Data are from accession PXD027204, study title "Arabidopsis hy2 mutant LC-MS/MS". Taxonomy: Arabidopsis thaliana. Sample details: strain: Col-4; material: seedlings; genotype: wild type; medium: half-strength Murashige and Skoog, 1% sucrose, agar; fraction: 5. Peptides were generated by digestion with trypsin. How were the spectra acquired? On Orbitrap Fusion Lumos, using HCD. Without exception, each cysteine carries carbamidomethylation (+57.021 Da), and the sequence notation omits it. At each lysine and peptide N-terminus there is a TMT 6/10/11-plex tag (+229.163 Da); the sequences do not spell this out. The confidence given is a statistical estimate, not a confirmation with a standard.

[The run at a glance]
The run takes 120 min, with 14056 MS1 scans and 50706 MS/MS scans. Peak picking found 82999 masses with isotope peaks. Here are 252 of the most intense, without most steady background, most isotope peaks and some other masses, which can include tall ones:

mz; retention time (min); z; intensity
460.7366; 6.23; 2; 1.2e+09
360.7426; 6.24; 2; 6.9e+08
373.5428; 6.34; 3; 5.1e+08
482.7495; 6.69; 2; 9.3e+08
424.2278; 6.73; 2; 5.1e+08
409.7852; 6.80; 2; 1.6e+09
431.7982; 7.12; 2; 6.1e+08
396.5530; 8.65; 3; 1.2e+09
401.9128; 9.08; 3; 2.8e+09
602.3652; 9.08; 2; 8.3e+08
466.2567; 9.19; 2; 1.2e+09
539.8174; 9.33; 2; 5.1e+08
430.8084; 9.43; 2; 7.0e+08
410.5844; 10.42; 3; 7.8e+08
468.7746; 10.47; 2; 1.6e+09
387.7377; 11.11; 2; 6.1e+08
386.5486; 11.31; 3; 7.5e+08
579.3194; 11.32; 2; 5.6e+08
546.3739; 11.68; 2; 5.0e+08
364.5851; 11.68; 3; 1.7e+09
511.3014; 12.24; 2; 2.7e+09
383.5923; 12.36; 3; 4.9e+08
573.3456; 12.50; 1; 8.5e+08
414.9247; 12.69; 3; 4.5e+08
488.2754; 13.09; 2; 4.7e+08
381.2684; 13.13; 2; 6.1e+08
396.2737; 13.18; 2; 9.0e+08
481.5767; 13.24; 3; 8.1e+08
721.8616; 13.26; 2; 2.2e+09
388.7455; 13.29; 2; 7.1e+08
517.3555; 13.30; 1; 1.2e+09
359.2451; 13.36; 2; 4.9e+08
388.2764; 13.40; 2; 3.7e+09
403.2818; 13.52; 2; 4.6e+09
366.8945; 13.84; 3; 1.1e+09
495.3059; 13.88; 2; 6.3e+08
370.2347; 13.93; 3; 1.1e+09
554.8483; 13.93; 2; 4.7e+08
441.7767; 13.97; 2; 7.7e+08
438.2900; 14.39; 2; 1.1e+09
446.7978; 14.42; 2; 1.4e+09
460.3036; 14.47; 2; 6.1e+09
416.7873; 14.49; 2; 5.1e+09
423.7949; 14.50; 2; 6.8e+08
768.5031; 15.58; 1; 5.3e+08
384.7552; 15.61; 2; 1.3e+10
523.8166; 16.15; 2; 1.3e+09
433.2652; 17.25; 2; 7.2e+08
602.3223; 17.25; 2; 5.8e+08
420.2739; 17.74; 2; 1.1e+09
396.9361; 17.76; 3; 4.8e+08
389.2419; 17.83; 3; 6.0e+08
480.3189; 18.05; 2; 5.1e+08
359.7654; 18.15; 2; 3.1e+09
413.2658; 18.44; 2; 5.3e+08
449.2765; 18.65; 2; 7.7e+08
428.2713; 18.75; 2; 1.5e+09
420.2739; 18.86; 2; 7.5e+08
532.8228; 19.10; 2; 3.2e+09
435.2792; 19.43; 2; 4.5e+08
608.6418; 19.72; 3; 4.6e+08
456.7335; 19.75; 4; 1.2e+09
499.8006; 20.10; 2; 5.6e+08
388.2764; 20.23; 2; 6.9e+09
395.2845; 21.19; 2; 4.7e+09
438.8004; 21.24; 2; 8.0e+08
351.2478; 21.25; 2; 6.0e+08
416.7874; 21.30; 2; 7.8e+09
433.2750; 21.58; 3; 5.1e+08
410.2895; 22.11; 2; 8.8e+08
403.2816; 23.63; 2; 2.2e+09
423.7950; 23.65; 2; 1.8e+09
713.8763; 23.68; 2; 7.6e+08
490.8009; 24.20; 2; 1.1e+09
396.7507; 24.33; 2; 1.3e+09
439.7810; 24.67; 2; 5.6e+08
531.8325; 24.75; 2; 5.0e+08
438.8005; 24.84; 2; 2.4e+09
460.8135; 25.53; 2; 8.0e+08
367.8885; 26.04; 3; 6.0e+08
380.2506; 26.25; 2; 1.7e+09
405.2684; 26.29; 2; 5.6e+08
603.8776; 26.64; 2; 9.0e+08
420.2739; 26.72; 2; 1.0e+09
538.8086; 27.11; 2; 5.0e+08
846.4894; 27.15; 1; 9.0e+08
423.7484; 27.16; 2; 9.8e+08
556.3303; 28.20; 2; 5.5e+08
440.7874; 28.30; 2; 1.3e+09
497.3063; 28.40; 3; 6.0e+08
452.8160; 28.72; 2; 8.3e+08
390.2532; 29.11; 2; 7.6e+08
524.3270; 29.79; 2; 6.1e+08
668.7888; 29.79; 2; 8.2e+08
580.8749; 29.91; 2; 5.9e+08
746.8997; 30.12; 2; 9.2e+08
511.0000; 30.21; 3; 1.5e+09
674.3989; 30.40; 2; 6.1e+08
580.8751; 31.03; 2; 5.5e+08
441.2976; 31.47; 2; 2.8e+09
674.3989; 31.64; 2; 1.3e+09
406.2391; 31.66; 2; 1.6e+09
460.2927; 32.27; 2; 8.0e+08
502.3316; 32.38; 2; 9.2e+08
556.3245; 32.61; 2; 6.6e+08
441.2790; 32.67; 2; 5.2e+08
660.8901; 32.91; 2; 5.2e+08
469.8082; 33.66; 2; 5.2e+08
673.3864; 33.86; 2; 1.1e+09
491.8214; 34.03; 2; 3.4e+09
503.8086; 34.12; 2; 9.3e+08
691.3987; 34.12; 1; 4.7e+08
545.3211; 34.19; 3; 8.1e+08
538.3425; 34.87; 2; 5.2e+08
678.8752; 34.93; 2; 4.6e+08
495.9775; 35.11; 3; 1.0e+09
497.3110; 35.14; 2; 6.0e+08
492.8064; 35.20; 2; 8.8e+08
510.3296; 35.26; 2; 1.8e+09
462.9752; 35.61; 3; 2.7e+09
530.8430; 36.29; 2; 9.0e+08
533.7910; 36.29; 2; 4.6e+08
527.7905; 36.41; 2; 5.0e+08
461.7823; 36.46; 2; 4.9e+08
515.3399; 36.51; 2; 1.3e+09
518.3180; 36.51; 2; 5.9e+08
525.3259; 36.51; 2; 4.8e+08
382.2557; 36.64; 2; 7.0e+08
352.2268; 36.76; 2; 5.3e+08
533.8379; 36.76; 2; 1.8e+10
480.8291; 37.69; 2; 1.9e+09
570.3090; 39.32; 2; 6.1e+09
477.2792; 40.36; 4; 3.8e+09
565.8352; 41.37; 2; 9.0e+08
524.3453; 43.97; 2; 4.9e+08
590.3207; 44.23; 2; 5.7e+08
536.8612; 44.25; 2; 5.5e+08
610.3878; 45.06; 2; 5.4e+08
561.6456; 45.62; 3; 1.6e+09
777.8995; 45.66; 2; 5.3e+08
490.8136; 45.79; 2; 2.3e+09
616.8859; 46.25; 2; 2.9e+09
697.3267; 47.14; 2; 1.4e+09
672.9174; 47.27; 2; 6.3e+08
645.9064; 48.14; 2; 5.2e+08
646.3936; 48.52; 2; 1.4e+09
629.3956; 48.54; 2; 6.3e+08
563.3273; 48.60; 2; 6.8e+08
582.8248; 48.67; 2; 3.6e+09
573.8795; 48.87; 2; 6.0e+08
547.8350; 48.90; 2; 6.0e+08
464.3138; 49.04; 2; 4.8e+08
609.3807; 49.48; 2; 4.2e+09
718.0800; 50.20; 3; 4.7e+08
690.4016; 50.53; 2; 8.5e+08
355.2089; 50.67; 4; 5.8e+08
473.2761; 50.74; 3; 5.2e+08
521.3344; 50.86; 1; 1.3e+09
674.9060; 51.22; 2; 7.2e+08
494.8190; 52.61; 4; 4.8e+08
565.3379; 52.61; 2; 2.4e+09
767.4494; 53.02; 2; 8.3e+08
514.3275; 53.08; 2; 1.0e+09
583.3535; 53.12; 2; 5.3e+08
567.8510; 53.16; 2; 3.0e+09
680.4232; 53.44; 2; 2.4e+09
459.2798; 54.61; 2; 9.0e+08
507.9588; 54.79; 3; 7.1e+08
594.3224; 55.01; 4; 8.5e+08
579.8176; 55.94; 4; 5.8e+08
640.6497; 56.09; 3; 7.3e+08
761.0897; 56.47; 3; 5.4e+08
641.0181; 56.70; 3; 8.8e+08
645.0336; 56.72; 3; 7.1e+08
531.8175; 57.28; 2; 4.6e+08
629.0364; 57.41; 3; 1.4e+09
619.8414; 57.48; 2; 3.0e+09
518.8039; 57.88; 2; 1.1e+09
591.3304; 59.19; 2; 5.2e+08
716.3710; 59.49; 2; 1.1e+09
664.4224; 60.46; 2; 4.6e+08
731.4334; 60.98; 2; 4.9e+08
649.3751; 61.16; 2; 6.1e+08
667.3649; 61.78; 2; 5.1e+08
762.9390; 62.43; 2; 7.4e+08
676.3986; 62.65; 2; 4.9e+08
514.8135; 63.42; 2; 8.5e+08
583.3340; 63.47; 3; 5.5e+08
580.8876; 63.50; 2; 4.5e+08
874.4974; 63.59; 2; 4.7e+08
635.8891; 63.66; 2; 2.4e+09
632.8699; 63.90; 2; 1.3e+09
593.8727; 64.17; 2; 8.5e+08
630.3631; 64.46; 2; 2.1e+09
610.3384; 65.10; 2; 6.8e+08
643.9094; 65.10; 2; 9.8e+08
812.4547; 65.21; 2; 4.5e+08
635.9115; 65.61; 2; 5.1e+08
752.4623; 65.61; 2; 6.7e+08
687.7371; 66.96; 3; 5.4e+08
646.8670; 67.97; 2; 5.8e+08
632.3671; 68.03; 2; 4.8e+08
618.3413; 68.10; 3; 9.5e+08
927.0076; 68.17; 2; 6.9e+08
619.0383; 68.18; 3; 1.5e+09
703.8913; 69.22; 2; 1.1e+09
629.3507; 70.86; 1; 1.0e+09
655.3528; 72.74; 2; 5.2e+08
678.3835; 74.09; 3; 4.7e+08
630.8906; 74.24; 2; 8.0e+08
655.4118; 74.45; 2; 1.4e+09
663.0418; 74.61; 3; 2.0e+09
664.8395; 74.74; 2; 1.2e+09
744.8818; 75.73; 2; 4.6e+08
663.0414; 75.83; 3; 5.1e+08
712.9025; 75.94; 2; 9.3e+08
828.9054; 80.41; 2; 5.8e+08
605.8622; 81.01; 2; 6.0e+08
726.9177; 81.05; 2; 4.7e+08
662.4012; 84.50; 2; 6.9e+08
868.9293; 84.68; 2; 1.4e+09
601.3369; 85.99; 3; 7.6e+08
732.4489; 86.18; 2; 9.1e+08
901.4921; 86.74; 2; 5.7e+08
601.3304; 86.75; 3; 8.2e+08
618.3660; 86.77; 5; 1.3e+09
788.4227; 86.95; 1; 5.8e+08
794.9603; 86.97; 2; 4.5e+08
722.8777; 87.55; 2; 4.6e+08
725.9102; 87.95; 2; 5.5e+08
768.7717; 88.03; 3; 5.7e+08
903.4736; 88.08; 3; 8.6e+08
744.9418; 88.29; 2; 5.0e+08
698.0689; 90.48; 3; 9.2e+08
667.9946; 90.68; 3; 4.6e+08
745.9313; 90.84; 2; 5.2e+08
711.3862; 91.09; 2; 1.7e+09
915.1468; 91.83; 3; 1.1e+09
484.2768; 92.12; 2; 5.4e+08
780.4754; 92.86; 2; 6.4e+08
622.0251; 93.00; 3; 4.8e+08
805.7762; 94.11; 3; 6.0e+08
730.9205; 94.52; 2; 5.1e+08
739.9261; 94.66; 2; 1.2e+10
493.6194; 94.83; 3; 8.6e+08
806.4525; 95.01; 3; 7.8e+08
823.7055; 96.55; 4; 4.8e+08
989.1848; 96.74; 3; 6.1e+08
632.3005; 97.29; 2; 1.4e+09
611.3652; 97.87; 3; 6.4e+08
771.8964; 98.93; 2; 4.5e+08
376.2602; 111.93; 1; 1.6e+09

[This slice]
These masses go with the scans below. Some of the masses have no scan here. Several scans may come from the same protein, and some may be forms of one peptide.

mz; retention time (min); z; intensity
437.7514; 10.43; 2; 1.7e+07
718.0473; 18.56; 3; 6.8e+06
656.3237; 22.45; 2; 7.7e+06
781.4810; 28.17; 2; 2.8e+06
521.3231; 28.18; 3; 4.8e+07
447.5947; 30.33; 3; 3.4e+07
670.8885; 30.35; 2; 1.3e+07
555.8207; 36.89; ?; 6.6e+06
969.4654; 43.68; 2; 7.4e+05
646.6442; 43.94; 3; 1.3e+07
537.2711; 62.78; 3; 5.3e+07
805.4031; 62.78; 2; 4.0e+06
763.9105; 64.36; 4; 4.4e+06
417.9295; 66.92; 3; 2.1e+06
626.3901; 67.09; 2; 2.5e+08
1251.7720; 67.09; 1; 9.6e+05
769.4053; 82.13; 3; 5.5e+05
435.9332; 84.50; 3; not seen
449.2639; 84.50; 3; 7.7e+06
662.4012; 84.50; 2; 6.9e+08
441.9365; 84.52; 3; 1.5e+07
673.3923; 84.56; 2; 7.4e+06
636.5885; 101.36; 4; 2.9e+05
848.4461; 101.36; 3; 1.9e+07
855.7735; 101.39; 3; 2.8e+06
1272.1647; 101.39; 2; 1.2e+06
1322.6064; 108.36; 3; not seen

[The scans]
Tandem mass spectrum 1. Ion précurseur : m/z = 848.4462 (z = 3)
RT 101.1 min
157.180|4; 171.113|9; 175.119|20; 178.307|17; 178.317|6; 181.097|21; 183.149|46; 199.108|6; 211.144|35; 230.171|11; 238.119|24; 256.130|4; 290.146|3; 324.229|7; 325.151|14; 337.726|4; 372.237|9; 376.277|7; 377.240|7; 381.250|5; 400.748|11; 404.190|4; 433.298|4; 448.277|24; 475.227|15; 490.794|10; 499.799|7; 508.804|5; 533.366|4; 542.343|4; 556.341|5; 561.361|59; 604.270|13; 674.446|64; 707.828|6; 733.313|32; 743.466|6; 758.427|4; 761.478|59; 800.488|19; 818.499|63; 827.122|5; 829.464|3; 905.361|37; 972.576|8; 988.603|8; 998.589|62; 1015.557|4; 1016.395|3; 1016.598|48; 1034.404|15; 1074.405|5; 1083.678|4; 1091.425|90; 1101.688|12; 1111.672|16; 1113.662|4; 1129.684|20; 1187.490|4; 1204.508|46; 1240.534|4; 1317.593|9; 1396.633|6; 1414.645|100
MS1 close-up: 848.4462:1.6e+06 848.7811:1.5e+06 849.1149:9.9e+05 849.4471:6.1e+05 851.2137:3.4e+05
Annotation: 175.119 y1, 290.146 y2, 404.190 y3, 475.227 y4, 238.119 y4++, 604.270 y5, 733.313 y6, 905.361 y8, 1034.404 y9, 1091.425 y10, 1204.508 y11, 1317.593 y12, 1414.645 y13, 707.828 y13++, 377.240 b1, 448.277 b2, 561.361 b3, 674.446 b4, 761.478 b5, 818.499 b6, 1016.598 b8, 1129.684 b9, 1016.395 y9-H2O, 1074.405 y10-NH3, 1187.490 y11-NH3, 1396.633 y13-H2O, 743.466 b5-H2O, 800.488 b6-H2O, 998.589 b8-H2O, 1111.672 b9-H2O, 533.366 a3, 988.603 a8, 1101.688 a9, 171.113 IG internal, 181.097 PT-H2O internal, 183.149 IP-CO internal, 199.108 PT internal, 211.144 IP internal, 256.130 GPT internal, 324.229 IPI internal, 381.250 PIIG internal, 230.171 tag ion
Peptide matches:
- FAILSGPTIPIIGEGDEEANDR: 99%

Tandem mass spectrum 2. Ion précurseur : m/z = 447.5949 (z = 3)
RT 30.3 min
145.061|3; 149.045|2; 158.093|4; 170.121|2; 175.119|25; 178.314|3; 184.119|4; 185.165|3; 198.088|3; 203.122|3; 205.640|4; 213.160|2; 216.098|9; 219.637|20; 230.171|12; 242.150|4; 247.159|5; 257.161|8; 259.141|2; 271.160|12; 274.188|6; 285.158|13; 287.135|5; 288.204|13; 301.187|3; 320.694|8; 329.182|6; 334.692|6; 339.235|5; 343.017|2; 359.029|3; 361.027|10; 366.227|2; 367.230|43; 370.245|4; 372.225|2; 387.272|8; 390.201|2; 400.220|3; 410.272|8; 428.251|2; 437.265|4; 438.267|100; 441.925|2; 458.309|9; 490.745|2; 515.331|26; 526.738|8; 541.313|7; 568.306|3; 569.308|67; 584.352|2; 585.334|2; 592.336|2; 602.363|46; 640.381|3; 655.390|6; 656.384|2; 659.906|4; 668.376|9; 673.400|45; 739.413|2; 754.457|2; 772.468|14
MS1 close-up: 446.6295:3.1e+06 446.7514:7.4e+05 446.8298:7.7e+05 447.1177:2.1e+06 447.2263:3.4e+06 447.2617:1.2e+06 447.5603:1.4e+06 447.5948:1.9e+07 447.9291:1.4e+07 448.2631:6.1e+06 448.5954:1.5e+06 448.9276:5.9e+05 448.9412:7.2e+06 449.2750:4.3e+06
Annotation: 175.119 y1, 274.188 y2, 387.272 y3, 458.309 y4, 515.331 y5, 602.363 y6, 673.400 y7, 772.468 y8, 367.230 b1, 184.119 b1++, 438.267 b2, 219.637 b2++, 569.308 b3, 285.158 b3++, 668.376 b4, 334.692 b4++, 739.413 b5, 158.093 y1-NH3, 257.161 y2-NH3, 370.245 y3-NH3, 584.352 y6-H2O, 585.334 y6-NH3, 655.390 y7-H2O, 754.457 y8-H2O, 339.235 a1, 410.272 a2, 541.313 a3, 640.381 a4, 145.061 SG internal, 185.165 LV-CO internal, 198.088 ASG-H2O internal, 213.160 LV internal, 216.098 ASG internal, 242.150 GAL internal, 287.135 ASGA internal, 329.182 SGAL internal, 230.171 tag ion
Peptide matches:
- HAMVASGALVR: 99%

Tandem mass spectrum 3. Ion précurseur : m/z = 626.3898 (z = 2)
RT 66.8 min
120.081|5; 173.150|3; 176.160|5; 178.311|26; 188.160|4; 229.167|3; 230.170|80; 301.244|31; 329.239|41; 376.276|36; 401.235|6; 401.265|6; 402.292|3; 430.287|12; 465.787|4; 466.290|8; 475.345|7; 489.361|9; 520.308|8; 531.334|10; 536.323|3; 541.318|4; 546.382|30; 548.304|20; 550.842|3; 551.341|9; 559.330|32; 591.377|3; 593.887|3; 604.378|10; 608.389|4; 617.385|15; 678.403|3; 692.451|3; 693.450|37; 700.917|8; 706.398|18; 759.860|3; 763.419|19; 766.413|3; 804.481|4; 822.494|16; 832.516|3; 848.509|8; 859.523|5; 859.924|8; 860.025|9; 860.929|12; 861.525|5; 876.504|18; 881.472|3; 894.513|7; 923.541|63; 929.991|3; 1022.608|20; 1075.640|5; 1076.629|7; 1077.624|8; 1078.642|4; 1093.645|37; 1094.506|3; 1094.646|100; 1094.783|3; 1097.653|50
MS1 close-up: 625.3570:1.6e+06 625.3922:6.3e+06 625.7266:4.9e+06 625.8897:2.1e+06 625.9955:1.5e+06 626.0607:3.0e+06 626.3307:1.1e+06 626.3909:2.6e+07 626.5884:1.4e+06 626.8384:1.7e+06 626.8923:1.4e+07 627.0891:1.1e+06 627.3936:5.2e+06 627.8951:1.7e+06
Annotation: 376.276 y1, 489.361 y2, 546.382 y3, 693.450 y4, 822.494 y5, 923.541 y6, 329.239 b1, 430.287 b2, 559.330 b3, 706.398 b4, 763.419 b5, 876.504 b6, 804.481 y5-H2O, 541.318 b3-H2O, 301.244 a1, 402.292 a2, 531.334 a3, 678.403 a4, 848.509 a6, 617.385 p-H2O++, 120.081 imm. F, 230.170 tag ion
Peptide matches:
- VTEFGLK: 99%

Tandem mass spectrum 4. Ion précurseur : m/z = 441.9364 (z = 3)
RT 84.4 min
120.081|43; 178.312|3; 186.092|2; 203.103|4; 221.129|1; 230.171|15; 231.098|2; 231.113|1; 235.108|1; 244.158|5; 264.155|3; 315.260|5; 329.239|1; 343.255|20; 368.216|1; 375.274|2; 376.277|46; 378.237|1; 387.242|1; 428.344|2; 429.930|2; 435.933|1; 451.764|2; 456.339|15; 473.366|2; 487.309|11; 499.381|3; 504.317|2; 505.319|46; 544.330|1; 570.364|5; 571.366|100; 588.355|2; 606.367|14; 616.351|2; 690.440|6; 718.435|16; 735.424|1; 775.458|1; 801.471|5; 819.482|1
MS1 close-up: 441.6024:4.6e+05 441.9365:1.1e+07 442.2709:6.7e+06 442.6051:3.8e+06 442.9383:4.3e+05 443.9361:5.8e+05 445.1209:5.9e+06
Annotation: 376.277 y1, 505.319 y2, 606.367 y3, 343.255 b1, 456.339 b2, 571.366 b3, 718.435 b4, 819.482 b5, 487.309 y2-H2O, 244.158 y2-H2O++, 588.355 y3-H2O, 735.424 y4-H2O, 368.216 y4-H2O++, 801.471 b5-H2O, 315.260 a1, 428.344 a2, 690.440 a4, 435.933 p-H2O+++, 203.103 TE-CO internal, 231.098 TE internal, 120.081 imm. F, 230.171 tag ion
Peptide matches:
- LLDFTEK: 99%

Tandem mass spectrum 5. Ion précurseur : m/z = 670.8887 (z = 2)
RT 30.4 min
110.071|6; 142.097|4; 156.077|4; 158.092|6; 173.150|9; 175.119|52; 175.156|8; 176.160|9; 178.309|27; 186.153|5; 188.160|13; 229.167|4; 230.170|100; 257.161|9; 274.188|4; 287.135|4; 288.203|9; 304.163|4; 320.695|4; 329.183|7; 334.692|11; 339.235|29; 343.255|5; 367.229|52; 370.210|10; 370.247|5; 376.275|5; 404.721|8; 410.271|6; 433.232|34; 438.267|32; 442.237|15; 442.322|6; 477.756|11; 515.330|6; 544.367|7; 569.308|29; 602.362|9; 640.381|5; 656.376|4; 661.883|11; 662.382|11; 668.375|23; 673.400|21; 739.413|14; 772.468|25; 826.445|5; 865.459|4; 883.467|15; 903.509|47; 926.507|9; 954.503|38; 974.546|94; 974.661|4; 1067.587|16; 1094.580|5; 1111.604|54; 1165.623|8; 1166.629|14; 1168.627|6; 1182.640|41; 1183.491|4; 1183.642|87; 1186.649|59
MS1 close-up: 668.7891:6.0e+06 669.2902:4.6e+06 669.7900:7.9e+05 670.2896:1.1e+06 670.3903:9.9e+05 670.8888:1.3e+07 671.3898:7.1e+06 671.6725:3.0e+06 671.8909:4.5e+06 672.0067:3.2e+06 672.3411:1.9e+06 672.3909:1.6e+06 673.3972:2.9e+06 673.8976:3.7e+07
The same neutral mass as scan 2, in a different charge state and at about the same time. Shared peaks include scan 2's b4, b5, y1, y2, y5, y6, y7 and y8.
Annotation: 175.119 y1, 274.188 y2, 515.330 y5, 602.362 y6, 673.400 y7, 772.468 y8, 903.509 y9, 974.546 y10, 367.229 b1, 438.267 b2, 569.308 b3, 668.375 b4, 739.413 b5, 370.210 b5++, 826.445 b6, 883.467 b7, 442.237 b7++, 954.503 b8, 477.756 b8++, 1067.587 b9, 158.092 y1-NH3, 257.161 y2-NH3, 370.247 y3-NH3, 656.376 y7-NH3, 404.721 b6-H2O++, 865.459 b7-H2O, 433.232 b7-H2O++, 339.235 a1, 410.271 a2, 640.381 a4, 926.507 a8, 661.883 p-H2O++, 287.135 ASGA internal, 329.183 SGAL internal, 110.071 imm. H, 230.170 tag ion, 662.382 p-H2O++ isotope
Peptide matches:
- HAMVASGALVR: 99%

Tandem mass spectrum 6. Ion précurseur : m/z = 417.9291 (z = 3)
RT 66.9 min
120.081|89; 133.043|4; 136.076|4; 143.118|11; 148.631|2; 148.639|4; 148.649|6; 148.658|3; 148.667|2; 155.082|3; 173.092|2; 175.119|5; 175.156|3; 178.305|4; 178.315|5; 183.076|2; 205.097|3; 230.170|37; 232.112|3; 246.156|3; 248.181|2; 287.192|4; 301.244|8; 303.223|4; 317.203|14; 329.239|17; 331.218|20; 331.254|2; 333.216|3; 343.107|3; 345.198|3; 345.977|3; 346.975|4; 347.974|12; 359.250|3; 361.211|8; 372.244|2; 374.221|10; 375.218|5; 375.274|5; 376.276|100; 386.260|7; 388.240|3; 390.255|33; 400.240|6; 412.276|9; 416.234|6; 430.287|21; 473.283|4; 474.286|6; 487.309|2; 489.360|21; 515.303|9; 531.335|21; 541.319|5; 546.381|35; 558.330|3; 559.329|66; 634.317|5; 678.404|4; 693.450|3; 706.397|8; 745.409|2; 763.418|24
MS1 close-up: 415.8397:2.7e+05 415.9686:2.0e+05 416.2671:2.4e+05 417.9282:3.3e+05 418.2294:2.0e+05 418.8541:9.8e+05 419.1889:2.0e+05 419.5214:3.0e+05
The same neutral mass as scan 3, in a different charge state and at about the same time. Shared peaks include that scan's b2, b3, b4, b5, y1, y2, y3 and y4.
Annotation: 376.276 y1, 489.360 y2, 546.381 y3, 693.450 y4, 329.239 b1, 430.287 b2, 559.329 b3, 706.397 b4, 763.418 b5, 359.250 y1-NH3, 412.276 b2-H2O, 541.319 b3-H2O, 745.409 b5-H2O, 301.244 a1, 531.335 a3, 678.404 a4, 205.097 FG internal, 120.081 imm. F, 230.170 tag ion
Peptide matches:
- VTEFGLK: 98%

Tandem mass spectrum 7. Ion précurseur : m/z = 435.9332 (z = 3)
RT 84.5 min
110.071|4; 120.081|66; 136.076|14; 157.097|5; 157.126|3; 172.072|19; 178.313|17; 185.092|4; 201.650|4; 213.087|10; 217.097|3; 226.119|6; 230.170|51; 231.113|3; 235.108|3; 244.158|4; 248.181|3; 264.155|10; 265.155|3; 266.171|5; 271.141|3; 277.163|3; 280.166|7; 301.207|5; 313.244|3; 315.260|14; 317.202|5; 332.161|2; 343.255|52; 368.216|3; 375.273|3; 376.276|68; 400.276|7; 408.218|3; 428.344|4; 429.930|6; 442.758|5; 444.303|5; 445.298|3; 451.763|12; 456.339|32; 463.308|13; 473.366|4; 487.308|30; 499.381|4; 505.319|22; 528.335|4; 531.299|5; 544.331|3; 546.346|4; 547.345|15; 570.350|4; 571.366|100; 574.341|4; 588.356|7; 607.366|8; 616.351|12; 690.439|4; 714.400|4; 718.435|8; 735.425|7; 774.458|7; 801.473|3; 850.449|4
Against scan 4, the neutral mass is about 18.01 Da lighter. The peaks in common include that scan's b1, b2, b3, b4, y1 and y2. Moved by the same mass: that scan's b5 to 801.473, y3 to 588.356.
Annotation: 376.276 y1, 505.319 y2, 588.356 y3, 735.425 y4, 368.216 y4++, 850.449 y5, 343.255 b1, 456.339 b2, 571.366 b3, 718.435 b4, 801.473 b5, 487.308 y2-H2O, 244.158 y2-H2O++, 570.350 y3-H2O, 315.260 a1, 428.344 a2, 690.439 a4, 429.930 p-H2O+++, 185.092 T(-h2o)E-CO internal, 213.087 T(-h2o)E internal, 231.113 FT(-h2o) internal, 120.081 imm. F, 230.170 tag ion
Peptide matches:
- LLDFT(-h2o)EK: 85%
- something unlisted: 15%

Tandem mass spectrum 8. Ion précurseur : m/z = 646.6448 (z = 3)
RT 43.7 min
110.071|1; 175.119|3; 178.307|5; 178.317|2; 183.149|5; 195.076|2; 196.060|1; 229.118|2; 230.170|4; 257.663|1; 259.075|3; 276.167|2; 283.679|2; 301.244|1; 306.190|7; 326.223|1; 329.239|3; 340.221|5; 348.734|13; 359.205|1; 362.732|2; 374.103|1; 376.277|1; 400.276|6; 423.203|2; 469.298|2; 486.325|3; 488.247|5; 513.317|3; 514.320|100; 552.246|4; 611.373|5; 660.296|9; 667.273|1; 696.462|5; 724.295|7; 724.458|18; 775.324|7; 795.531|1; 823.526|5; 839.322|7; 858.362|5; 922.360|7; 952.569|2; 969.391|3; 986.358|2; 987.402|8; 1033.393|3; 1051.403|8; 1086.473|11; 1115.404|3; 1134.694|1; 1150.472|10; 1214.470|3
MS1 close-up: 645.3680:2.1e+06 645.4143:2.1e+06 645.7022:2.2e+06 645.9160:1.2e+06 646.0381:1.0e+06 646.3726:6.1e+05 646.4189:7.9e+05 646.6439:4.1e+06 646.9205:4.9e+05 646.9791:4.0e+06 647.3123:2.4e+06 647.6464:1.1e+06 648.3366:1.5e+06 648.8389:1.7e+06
Annotation: 175.119 y1, 276.167 y2, 423.203 y3, 552.246 y4, 667.273 y5, 724.295 y6, 839.322 y7, 986.358 y8, 1115.404 y9, 1214.470 y10, 329.239 b1, 400.276 b2, 514.320 b3, 611.373 b4, 724.458 b5, 823.526 b6, 952.569 b7, 359.205 y3-CH4SO, 488.247 y4-CH4SO, 660.296 y6-CH4SO, 775.324 y7-CH4SO, 922.360 y8-CH4SO, 1051.403 y9-CH4SO, 1150.472 y10-CH4SO, 301.244 a1, 486.325 a3, 696.462 a5, 795.531 a6, 229.118 VE internal, 230.170 tag ion
Peptide matches:
- VANPIVEM(ox)DGDEM(ox)TR: 99%

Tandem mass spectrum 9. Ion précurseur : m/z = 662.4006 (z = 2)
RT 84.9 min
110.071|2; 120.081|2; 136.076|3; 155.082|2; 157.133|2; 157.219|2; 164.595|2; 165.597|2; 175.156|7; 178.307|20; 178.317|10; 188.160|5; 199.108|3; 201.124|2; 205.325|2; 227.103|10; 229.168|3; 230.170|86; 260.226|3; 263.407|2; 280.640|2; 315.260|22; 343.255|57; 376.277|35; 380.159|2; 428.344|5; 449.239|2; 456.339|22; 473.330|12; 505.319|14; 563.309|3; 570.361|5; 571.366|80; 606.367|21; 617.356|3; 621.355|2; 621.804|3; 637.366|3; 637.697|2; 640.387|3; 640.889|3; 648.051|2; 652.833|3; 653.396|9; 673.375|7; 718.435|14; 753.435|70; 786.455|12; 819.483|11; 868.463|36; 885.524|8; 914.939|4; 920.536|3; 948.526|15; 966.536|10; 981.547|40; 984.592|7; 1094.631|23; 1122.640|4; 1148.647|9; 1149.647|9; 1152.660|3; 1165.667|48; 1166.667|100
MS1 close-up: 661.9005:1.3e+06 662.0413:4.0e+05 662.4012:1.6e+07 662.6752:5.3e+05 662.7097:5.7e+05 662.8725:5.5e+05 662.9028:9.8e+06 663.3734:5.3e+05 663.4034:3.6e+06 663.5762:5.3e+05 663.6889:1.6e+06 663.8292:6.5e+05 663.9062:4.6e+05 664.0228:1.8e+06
Same neutral mass as scan 4, at another charge and at about the same time. The peaks in common include that scan's b1, b2, b3, b4, b5, y1, y2 and y3.
Annotation: 376.277 y1, 505.319 y2, 606.367 y3, 753.435 y4, 868.463 y5, 981.547 y6, 343.255 b1, 456.339 b2, 571.366 b3, 718.435 b4, 819.483 b5, 948.526 b6, 315.260 a1, 428.344 a2, 920.536 a6, 653.396 p-H2O++, 120.081 imm. F, 230.170 tag ion
Peptide matches:
- LLDFTEK: 99%

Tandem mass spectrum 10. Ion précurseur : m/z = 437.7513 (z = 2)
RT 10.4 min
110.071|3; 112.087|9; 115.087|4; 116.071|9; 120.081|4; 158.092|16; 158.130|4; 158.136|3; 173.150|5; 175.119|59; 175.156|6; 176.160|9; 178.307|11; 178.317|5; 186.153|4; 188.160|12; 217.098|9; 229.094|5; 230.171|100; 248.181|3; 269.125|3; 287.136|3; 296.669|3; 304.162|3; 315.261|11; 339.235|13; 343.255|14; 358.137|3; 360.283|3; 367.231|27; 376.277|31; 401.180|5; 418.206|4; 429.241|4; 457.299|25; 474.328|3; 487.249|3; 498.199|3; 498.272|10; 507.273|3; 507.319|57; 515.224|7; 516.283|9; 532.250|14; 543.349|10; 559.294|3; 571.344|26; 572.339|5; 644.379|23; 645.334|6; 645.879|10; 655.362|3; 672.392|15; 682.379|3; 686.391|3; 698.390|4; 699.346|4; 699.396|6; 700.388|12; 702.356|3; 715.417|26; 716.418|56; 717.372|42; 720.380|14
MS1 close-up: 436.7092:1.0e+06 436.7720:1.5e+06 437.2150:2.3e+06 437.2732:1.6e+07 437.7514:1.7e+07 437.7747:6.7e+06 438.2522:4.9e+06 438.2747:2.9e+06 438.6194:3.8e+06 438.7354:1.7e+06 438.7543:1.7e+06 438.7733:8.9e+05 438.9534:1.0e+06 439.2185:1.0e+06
Annotation: 175.119 y1, 304.162 y2, 418.206 y4, 532.250 y6, 343.255 b1, 457.299 b3, 571.344 b5, 700.388 b6, 158.092 y1-NH3, 287.136 y2-NH3, 401.180 y4-NH3, 515.224 y6-NH3, 682.379 b6-H2O, 315.261 a1, 543.349 a5, 672.392 a6, 429.241 p-NH3++, 229.094 GGGG internal, 112.087 imm. R-NH3, 230.171 tag ion
Peptide matches:
- LGGGGER: 30%
- something unlisted: 70%

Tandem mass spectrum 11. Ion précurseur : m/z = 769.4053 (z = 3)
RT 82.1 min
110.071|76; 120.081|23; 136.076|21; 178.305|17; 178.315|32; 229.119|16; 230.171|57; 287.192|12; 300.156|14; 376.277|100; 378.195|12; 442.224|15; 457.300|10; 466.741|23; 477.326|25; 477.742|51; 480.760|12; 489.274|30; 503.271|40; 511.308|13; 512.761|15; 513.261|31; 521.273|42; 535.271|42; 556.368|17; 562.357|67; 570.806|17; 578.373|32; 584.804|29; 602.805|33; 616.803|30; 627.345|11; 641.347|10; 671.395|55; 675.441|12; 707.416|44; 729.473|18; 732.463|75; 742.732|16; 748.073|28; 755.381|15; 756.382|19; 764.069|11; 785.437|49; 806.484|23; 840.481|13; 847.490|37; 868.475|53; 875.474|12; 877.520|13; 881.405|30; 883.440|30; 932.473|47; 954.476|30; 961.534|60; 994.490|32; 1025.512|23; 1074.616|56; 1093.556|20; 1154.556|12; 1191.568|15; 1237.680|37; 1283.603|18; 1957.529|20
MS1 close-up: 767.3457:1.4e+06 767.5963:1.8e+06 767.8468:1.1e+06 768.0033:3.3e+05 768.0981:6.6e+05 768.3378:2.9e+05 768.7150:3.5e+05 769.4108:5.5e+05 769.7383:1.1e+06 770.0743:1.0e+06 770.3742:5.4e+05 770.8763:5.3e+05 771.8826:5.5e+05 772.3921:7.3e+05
Annotation: 376.277 y1, 562.357 y2, 675.441 y3, 732.463 y4, 847.490 y5, 961.534 y6, 1074.616 y7, 1237.680 y8, 287.192 b1, 457.300 b3, 556.368 b4, 671.395 b5, 785.437 b6, 932.473 b7, 535.271 b8++, 616.803 b9++, 868.475 b7-CH4SO, 748.073 p-CH4SO+++, 110.071 imm. H, 136.076 imm. Y, 230.171 tag ion
Peptide matches:
- GIGVDNM(ox)HYLNDGLWK: 99%

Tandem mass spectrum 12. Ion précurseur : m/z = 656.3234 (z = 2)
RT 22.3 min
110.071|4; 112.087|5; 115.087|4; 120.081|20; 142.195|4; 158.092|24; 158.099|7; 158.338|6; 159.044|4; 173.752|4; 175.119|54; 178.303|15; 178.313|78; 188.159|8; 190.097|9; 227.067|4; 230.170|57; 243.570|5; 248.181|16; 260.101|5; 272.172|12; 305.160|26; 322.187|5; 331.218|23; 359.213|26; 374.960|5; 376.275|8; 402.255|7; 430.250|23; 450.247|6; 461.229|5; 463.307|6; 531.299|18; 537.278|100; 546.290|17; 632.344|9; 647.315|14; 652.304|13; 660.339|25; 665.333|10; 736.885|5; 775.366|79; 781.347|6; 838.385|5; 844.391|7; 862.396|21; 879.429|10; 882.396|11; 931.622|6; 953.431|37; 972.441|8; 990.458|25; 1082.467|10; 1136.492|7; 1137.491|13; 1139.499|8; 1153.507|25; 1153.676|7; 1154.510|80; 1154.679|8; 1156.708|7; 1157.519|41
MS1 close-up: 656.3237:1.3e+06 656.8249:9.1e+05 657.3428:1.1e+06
Annotation: 175.119 y1, 322.187 y2, 450.247 y3, 537.278 y4, 652.304 y5, 781.347 y6, 882.396 y7, 953.431 y8, 359.213 b1, 430.250 b2, 531.299 b3, 660.339 b4, 775.366 b5, 862.396 b6, 990.458 b7, 158.092 y1-NH3, 305.160 y2-NH3, 844.391 b6-H2O, 972.441 b7-H2O, 331.218 a1, 402.255 a2, 632.344 a4, 647.315 p-H2O++, 112.087 imm. R-NH3, 120.081 imm. F, 230.170 tag ion
Peptide matches:
- EATEDSQFR: 99%

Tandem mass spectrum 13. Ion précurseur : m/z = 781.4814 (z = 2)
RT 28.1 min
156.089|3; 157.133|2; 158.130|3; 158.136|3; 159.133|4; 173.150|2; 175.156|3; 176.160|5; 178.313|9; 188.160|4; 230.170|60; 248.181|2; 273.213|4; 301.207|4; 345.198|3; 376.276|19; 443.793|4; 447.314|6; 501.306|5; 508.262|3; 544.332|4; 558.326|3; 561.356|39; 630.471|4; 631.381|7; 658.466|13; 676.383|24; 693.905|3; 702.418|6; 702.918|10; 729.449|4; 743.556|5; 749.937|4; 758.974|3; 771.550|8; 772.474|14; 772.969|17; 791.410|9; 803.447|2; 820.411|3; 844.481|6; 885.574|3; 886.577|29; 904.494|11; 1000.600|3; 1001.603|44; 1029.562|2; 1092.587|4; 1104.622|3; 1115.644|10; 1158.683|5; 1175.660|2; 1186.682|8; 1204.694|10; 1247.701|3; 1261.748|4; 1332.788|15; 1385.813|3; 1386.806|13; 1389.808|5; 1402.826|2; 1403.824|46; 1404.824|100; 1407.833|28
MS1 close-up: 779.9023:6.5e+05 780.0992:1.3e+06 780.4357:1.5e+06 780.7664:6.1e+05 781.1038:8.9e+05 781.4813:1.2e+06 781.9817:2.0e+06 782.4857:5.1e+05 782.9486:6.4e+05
Annotation: 376.276 y1, 447.314 y2, 561.356 y3, 676.383 y4, 791.410 y5, 904.494 y6, 1261.748 y7, 631.381 y7++, 301.207 b1, 658.466 b2, 771.550 b3, 886.577 b4, 443.793 b4++, 1001.603 b5, 501.306 b5++, 1115.644 b6, 558.326 b6++, 1186.682 b7, 544.332 y3-NH3, 273.213 a1, 630.471 a2, 743.556 a3, 1158.683 a7, 772.474 p-H2O++, 772.969 p-NH3++, 230.170 tag ion
Peptide matches:
- AKLDDNAK: 99%

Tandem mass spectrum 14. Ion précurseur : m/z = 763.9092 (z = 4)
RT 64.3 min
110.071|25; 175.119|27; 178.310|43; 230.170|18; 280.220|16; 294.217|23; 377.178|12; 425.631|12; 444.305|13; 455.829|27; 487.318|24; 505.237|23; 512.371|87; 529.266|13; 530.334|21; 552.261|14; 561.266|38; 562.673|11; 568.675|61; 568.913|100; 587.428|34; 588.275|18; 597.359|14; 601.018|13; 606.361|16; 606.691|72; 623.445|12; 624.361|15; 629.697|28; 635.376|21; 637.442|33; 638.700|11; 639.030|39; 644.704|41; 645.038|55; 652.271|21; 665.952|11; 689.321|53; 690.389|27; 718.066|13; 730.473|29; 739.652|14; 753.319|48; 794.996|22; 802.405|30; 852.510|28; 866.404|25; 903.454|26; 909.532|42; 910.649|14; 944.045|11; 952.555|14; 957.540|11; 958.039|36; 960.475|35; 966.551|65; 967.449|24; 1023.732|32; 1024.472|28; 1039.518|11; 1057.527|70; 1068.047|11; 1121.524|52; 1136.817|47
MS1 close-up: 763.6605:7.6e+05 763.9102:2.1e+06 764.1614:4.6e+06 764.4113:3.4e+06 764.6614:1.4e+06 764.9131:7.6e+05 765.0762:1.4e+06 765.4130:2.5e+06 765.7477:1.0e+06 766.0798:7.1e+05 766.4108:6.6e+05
Annotation: 175.119 y1, 377.178 y3, 505.237 y4, 652.271 y5, 753.319 y6, 866.404 y7, 967.449 y8, 1024.472 y9, 1121.524 y10, 561.266 y10++, 587.428 b1, 294.217 b1++, 910.649 b4, 455.829 b4++, 1023.732 b5, 512.371 b5++, 1136.817 b6, 568.913 b6++, 637.442 b7++, 665.952 b8++, 444.305 b8+++, 730.473 b9++, 487.318 b9+++, 794.996 b10++, 530.334 b10+++, 852.510 b11++, 568.675 b11+++, 909.532 b12++, 606.691 b12+++, 966.551 b13++, 644.704 b13+++, 588.275 y5-CH4SO, 689.321 y6-CH4SO, 802.405 y7-CH4SO, 903.454 y8-CH4SO, 960.475 y9-CH4SO, 1057.527 y10-CH4SO, 529.266 y10-CH4SO++, 552.261 y10-H2O++, 957.540 b13-H2O++, 958.039 b13-NH3++, 110.071 imm. H, 230.170 tag ion, 645.038 b13+++ isotope
Peptide matches:
- KPILLIHGEEDNNPGTLTM(ox)QSDR: 99%

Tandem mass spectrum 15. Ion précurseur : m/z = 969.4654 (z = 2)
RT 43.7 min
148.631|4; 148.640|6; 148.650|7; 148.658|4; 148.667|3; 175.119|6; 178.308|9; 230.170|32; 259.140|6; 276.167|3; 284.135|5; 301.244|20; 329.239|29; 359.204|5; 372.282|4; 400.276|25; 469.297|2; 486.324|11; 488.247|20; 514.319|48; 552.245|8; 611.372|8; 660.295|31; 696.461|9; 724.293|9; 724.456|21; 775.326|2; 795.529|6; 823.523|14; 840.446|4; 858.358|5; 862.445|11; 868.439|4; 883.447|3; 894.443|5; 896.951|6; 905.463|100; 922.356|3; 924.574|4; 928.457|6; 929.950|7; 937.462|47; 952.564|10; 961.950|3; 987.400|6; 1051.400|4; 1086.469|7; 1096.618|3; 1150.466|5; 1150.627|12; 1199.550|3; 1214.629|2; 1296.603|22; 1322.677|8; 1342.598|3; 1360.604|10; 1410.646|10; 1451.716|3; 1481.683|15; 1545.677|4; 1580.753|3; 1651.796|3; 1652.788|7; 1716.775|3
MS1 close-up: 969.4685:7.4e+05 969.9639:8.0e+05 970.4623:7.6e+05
The same neutral mass as scan 8, in a different charge state and at about the same time. Shared peaks include that scan's b4, b5, b6, b7, y1, y2, y4 and y6.
Annotation: 175.119 y1, 276.167 y2, 552.245 y4, 724.293 y6, 329.239 b1, 400.276 b2, 514.319 b3, 611.372 b4, 724.456 b5, 823.523 b6, 952.564 b7, 1214.629 b9, 259.140 y2-NH3, 359.204 y3-CH4SO, 488.247 y4-CH4SO, 660.295 y6-CH4SO, 775.326 y7-CH4SO, 922.356 y8-CH4SO, 1051.400 y9-CH4SO, 1150.466 y10-CH4SO, 1360.604 y12-CH4SO, 1545.677 y14-CH4SO, 1150.627 b9-CH4SO, 1322.677 b11-CH4SO, 1451.716 b12-CH4SO, 301.244 a1, 372.282 a2, 486.324 a3, 696.461 a5, 795.529 a6, 924.574 a7, 937.462 p-CH4SO++, 230.170 tag ion
Peptide matches:
- VANPIVEM(ox)DGDEM(ox)TR: 99%

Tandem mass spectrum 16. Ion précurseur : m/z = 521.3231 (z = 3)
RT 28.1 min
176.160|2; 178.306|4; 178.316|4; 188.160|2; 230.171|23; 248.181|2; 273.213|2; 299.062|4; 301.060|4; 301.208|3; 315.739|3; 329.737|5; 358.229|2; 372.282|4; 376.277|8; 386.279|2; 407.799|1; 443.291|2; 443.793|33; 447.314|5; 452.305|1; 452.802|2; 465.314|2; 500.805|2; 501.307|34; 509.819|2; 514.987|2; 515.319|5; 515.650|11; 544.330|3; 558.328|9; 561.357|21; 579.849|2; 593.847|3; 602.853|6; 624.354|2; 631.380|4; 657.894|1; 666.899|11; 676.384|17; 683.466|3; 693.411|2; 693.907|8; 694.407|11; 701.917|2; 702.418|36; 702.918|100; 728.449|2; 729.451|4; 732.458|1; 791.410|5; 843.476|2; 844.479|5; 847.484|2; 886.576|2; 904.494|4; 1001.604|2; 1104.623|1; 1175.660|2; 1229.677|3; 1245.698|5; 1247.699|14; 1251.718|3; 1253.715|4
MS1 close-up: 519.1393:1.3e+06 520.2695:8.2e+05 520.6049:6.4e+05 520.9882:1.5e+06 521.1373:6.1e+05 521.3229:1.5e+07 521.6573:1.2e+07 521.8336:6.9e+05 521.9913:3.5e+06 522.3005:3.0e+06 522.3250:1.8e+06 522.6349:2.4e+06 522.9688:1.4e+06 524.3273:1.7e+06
The same neutral mass as scan 13, in a different charge state and at about the same time. Recurring here: that scan's b6++, y1, y2, y3, y4, y5, y6 and y7++.
Annotation: 376.277 y1, 447.314 y2, 561.357 y3, 676.384 y4, 791.410 y5, 904.494 y6, 631.380 y7++, 301.208 b1, 329.737 b2++, 386.279 b3++, 886.576 b4, 443.793 b4++, 1001.604 b5, 501.307 b5++, 558.328 b6++, 593.847 b7++, 544.330 y3-NH3, 273.213 a1, 515.319 p-H2O+++, 515.650 p-NH3+++, 230.171 tag ion
Peptide matches:
- AKLDDNAK: 99%

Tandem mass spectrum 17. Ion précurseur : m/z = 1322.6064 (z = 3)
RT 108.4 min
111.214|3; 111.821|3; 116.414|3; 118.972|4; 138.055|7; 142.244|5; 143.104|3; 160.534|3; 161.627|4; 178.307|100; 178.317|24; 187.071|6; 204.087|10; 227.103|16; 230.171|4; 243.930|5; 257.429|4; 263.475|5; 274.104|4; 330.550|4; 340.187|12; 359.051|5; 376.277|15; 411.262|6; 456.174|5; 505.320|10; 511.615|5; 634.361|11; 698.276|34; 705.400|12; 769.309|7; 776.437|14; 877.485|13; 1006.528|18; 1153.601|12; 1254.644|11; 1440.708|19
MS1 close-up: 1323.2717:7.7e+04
Annotation: no ion series assigned
Peptide matches: unidentified

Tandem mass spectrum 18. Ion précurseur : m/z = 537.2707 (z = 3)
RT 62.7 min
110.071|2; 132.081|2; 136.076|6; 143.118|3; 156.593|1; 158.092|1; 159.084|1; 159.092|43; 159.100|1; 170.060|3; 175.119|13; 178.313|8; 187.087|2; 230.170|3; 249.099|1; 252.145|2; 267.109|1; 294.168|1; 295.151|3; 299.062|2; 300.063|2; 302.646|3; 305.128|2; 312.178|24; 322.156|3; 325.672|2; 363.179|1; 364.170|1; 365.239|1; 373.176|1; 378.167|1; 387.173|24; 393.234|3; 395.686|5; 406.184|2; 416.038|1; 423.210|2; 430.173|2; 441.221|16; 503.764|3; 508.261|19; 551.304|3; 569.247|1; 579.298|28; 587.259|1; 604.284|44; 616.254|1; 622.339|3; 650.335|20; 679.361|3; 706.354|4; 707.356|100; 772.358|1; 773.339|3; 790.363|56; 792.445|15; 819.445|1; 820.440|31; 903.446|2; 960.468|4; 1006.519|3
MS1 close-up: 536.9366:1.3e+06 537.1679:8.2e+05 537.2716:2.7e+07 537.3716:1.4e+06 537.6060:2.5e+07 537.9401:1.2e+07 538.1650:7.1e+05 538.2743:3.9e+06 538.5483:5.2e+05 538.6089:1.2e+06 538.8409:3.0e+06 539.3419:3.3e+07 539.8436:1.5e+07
Annotation: 175.119 y1, 312.178 y2, 156.593 y2++, 441.221 y3, 604.284 y4, 302.646 y4++, 790.363 y5, 395.686 y5++, 903.446 y6, 960.468 y7, 393.234 b1, 508.261 b2, 579.298 b3, 650.335 b4, 707.356 b5, 820.440 b6, 1006.519 b7, 158.092 y1-NH3, 294.168 y2-H2O, 295.151 y2-NH3, 423.210 y3-H2O, 587.259 y4-NH3, 772.358 y5-H2O, 773.339 y5-NH3, 387.173 y5-NH3++, 365.239 a1, 551.304 a3, 622.339 a4, 679.361 a5, 792.445 a6, 249.099 EH-H2O internal, 267.109 EH internal, 430.173 YEH internal, 616.254 WYEH internal, 110.071 imm. H, 136.076 imm. Y, 159.092 imm. W, 230.170 tag ion
Peptide matches:
- YDAAGIWYEHR: 99%

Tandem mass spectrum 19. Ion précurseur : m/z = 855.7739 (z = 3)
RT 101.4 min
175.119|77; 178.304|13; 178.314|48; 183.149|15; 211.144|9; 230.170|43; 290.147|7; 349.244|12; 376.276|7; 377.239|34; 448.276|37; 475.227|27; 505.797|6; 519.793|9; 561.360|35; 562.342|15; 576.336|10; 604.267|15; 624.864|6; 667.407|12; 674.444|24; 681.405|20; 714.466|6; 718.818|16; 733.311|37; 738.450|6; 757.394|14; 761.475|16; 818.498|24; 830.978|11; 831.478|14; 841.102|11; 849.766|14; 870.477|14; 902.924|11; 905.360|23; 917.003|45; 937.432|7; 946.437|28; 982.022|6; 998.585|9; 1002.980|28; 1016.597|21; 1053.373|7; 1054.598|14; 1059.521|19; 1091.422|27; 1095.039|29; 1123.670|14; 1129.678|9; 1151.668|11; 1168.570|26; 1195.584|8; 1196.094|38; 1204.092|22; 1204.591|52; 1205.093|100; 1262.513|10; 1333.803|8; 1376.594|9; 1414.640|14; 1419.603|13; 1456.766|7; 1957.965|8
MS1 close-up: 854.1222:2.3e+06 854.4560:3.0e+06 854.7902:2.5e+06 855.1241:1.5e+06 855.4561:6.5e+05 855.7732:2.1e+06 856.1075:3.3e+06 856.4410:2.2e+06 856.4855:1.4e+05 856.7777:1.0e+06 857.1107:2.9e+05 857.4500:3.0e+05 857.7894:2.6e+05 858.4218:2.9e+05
Compared with scan 1, this peptide measures about 21.98 Da heavier. The peaks in common include that scan's b8, b9, y1, y2, y4, y5, y6 and y8. Shifted by that mass, divided by the ion's charge: scan 1's y13++ to 718.818.
Annotation: 175.119 y1, 290.147 y2, 475.227 y4, 604.267 y5, 733.311 y6, 905.360 y8, 718.818 y13++, 902.924 y17++, 946.437 y18++, 1002.980 y19++, 1059.521 y20++, 1095.039 y21++, 377.239 b1, 448.276 b2, 561.360 b3, 674.444 b4, 761.475 b5, 818.498 b6, 1016.597 b8, 1129.678 b9, 1419.603 y13-NH3, 937.432 y18-H2O++, 998.585 b8-H2O, 349.244 a1, 849.766 p-H2O+++, 183.149 IP-CO internal, 211.144 IP internal, 230.170 tag ion
Peptide matches:
- FAILSGPTIPIIGEGDEEANDR and a sodium ion in place of a proton (+21.982 Da), position not fixed by the fragments: 90%

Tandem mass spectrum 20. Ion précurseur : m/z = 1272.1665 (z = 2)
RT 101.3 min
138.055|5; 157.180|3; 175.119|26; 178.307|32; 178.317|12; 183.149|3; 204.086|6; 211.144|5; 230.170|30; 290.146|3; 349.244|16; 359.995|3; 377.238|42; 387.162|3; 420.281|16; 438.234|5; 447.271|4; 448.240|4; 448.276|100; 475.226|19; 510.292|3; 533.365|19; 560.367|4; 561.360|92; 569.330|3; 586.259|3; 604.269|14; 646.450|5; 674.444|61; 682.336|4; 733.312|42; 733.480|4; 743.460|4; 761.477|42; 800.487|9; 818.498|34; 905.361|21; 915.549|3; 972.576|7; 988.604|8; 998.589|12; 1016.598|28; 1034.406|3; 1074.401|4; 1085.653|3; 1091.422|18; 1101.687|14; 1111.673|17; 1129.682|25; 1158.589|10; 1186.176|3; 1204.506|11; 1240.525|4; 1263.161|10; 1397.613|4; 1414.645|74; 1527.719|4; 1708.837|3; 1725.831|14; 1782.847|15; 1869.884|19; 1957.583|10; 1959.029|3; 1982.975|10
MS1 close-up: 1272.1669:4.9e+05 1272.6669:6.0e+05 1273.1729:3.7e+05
Same neutral mass as scan 1, at another charge and at about the same time. Recurring here: scan 1's y4, y5, y6, y8, y9, y10, y11 and y13.
Annotation: 175.119 y1, 290.146 y2, 475.226 y4, 604.269 y5, 733.312 y6, 905.361 y8, 1034.406 y9, 1091.422 y10, 1204.506 y11, 1414.645 y13, 1527.719 y14, 1725.831 y16, 1782.847 y17, 1869.884 y18, 1982.975 y19, 377.238 b1, 448.276 b2, 561.360 b3, 674.444 b4, 761.477 b5, 818.498 b6, 915.549 b7, 1016.598 b8, 1129.682 b9, 387.162 y3-NH3, 586.259 y5-H2O, 1074.401 y10-NH3, 1397.613 y13-NH3, 743.460 b5-H2O, 800.487 b6-H2O, 998.589 b8-H2O, 1111.673 b9-H2O, 349.244 a1, 420.281 a2, 533.365 a3, 646.450 a4, 733.480 a5, 988.604 a8, 1101.687 a9, 1263.161 p-H2O++, 183.149 IP-CO internal, 211.144 IP internal, 510.292 PIIGE internal, 230.170 tag ion
Peptide matches:
- FAILSGPTIPIIGEGDEEANDR: 99%

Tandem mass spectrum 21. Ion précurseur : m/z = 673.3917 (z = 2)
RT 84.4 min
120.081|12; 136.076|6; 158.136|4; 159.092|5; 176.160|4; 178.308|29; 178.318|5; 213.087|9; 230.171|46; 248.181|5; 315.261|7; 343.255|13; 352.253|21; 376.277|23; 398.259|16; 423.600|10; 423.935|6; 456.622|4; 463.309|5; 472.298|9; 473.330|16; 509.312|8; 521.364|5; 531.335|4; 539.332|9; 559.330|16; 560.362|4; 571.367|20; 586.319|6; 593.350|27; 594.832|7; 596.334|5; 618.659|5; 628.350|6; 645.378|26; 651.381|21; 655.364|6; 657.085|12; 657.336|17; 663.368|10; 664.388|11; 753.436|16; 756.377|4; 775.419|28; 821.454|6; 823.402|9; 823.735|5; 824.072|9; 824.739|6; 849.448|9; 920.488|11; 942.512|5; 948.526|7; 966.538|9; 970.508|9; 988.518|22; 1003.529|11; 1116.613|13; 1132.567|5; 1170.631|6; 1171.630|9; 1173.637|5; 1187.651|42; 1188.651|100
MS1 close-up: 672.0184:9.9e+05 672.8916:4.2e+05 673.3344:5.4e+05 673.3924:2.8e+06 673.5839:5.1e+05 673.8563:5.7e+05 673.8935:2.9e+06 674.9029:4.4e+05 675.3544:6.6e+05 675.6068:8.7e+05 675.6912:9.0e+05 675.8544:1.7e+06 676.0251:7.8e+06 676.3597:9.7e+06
Compared with scan 4, the neutral mass is about 21.98 Da heavier. Recurring here: scan 4's b1, b3 and y1. Moved by the same mass: scan 4's y3 to 628.350.
Annotation: 376.277 y1, 628.350 y3, 775.419 y4, 1003.529 y6, 343.255 b1, 571.367 b3, 970.508 b6, 315.261 a1, 942.512 a6, 664.388 p-H2O++, 120.081 imm. F, 230.171 tag ion
Peptide matches:
- LLDFTEK plus a sodium ion in place of a proton (+21.982 Da), site not determined: 90%

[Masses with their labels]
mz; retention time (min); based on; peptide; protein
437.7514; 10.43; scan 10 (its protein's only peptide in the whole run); LGGGGER (only a guess); HAT3.1, if the peptide is right (rests on one peptide)
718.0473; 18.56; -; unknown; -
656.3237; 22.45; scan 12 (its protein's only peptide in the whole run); EATEDSQFR; BRO1 (rests on one peptide)
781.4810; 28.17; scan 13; AKLDDNAK; CICDH
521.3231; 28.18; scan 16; AKLDDNAK; CICDH
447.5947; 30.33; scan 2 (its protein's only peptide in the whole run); HAMVASGALVR; GAMMACA3 (rests on one peptide)
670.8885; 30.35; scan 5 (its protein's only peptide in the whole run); HAMVASGALVR; GAMMACA3 (rests on one peptide)
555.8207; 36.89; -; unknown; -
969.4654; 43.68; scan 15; VANPIVEM(ox)DGDEM(ox)TR; CICDH
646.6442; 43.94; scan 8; VANPIVEM(ox)DGDEM(ox)TR; CICDH
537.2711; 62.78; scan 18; YDAAGIWYEHR; CICDH
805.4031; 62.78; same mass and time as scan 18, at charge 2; YDAAGIWYEHR; CICDH
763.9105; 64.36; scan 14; KPILLIHGEEDNNPGTLTM(ox)QSDR; GEP
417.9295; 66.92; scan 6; VTEFGLK; CICDH
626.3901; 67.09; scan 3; VTEFGLK; CICDH
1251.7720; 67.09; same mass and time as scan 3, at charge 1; VTEFGLK; CICDH
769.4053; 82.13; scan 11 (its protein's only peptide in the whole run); GIGVDNM(ox)HYLNDGLWK; PUA domain-containing protein (A0A654E944) (rests on one peptide)
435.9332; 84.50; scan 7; LLDFT(-h2o)EK; CICDH
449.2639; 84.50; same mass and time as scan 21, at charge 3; LLDFTEK and a sodium ion in place of a proton (+21.982 Da), position not fixed by the fragments; CICDH
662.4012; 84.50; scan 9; LLDFTEK; CICDH
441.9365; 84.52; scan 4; LLDFTEK; CICDH
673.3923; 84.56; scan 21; LLDFTEK, carrying a sodium ion in place of a proton (+21.982 Da) at an undetermined site; CICDH
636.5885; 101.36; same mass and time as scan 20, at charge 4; FAILSGPTIPIIGEGDEEANDR; GEP
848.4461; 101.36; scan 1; FAILSGPTIPIIGEGDEEANDR; GEP
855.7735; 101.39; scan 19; FAILSGPTIPIIGEGDEEANDR with a sodium ion in place of a proton (+21.982 Da) (unlocalised); GEP
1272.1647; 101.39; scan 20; FAILSGPTIPIIGEGDEEANDR; GEP
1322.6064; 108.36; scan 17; unknown; -

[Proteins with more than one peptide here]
- Scans 1, 14, 19 and 20: 2 peptides of Probable glutamyl endopeptidase, chloroplastic (GEP, Q8VZF3). These scans cover residues 726-747 and 844-866 of its 960 residues.
- Scans 3, 4, 6, 7, 8, 9, 13, 15, 16, 18 and 21: 5 peptides of Cytosolic isocitrate dehydrogenase [NADP] (CICDH, Q9SRZ6). These scans cover residues 8-22, 85-91, 239-249 and 344-358 of its 410 residues.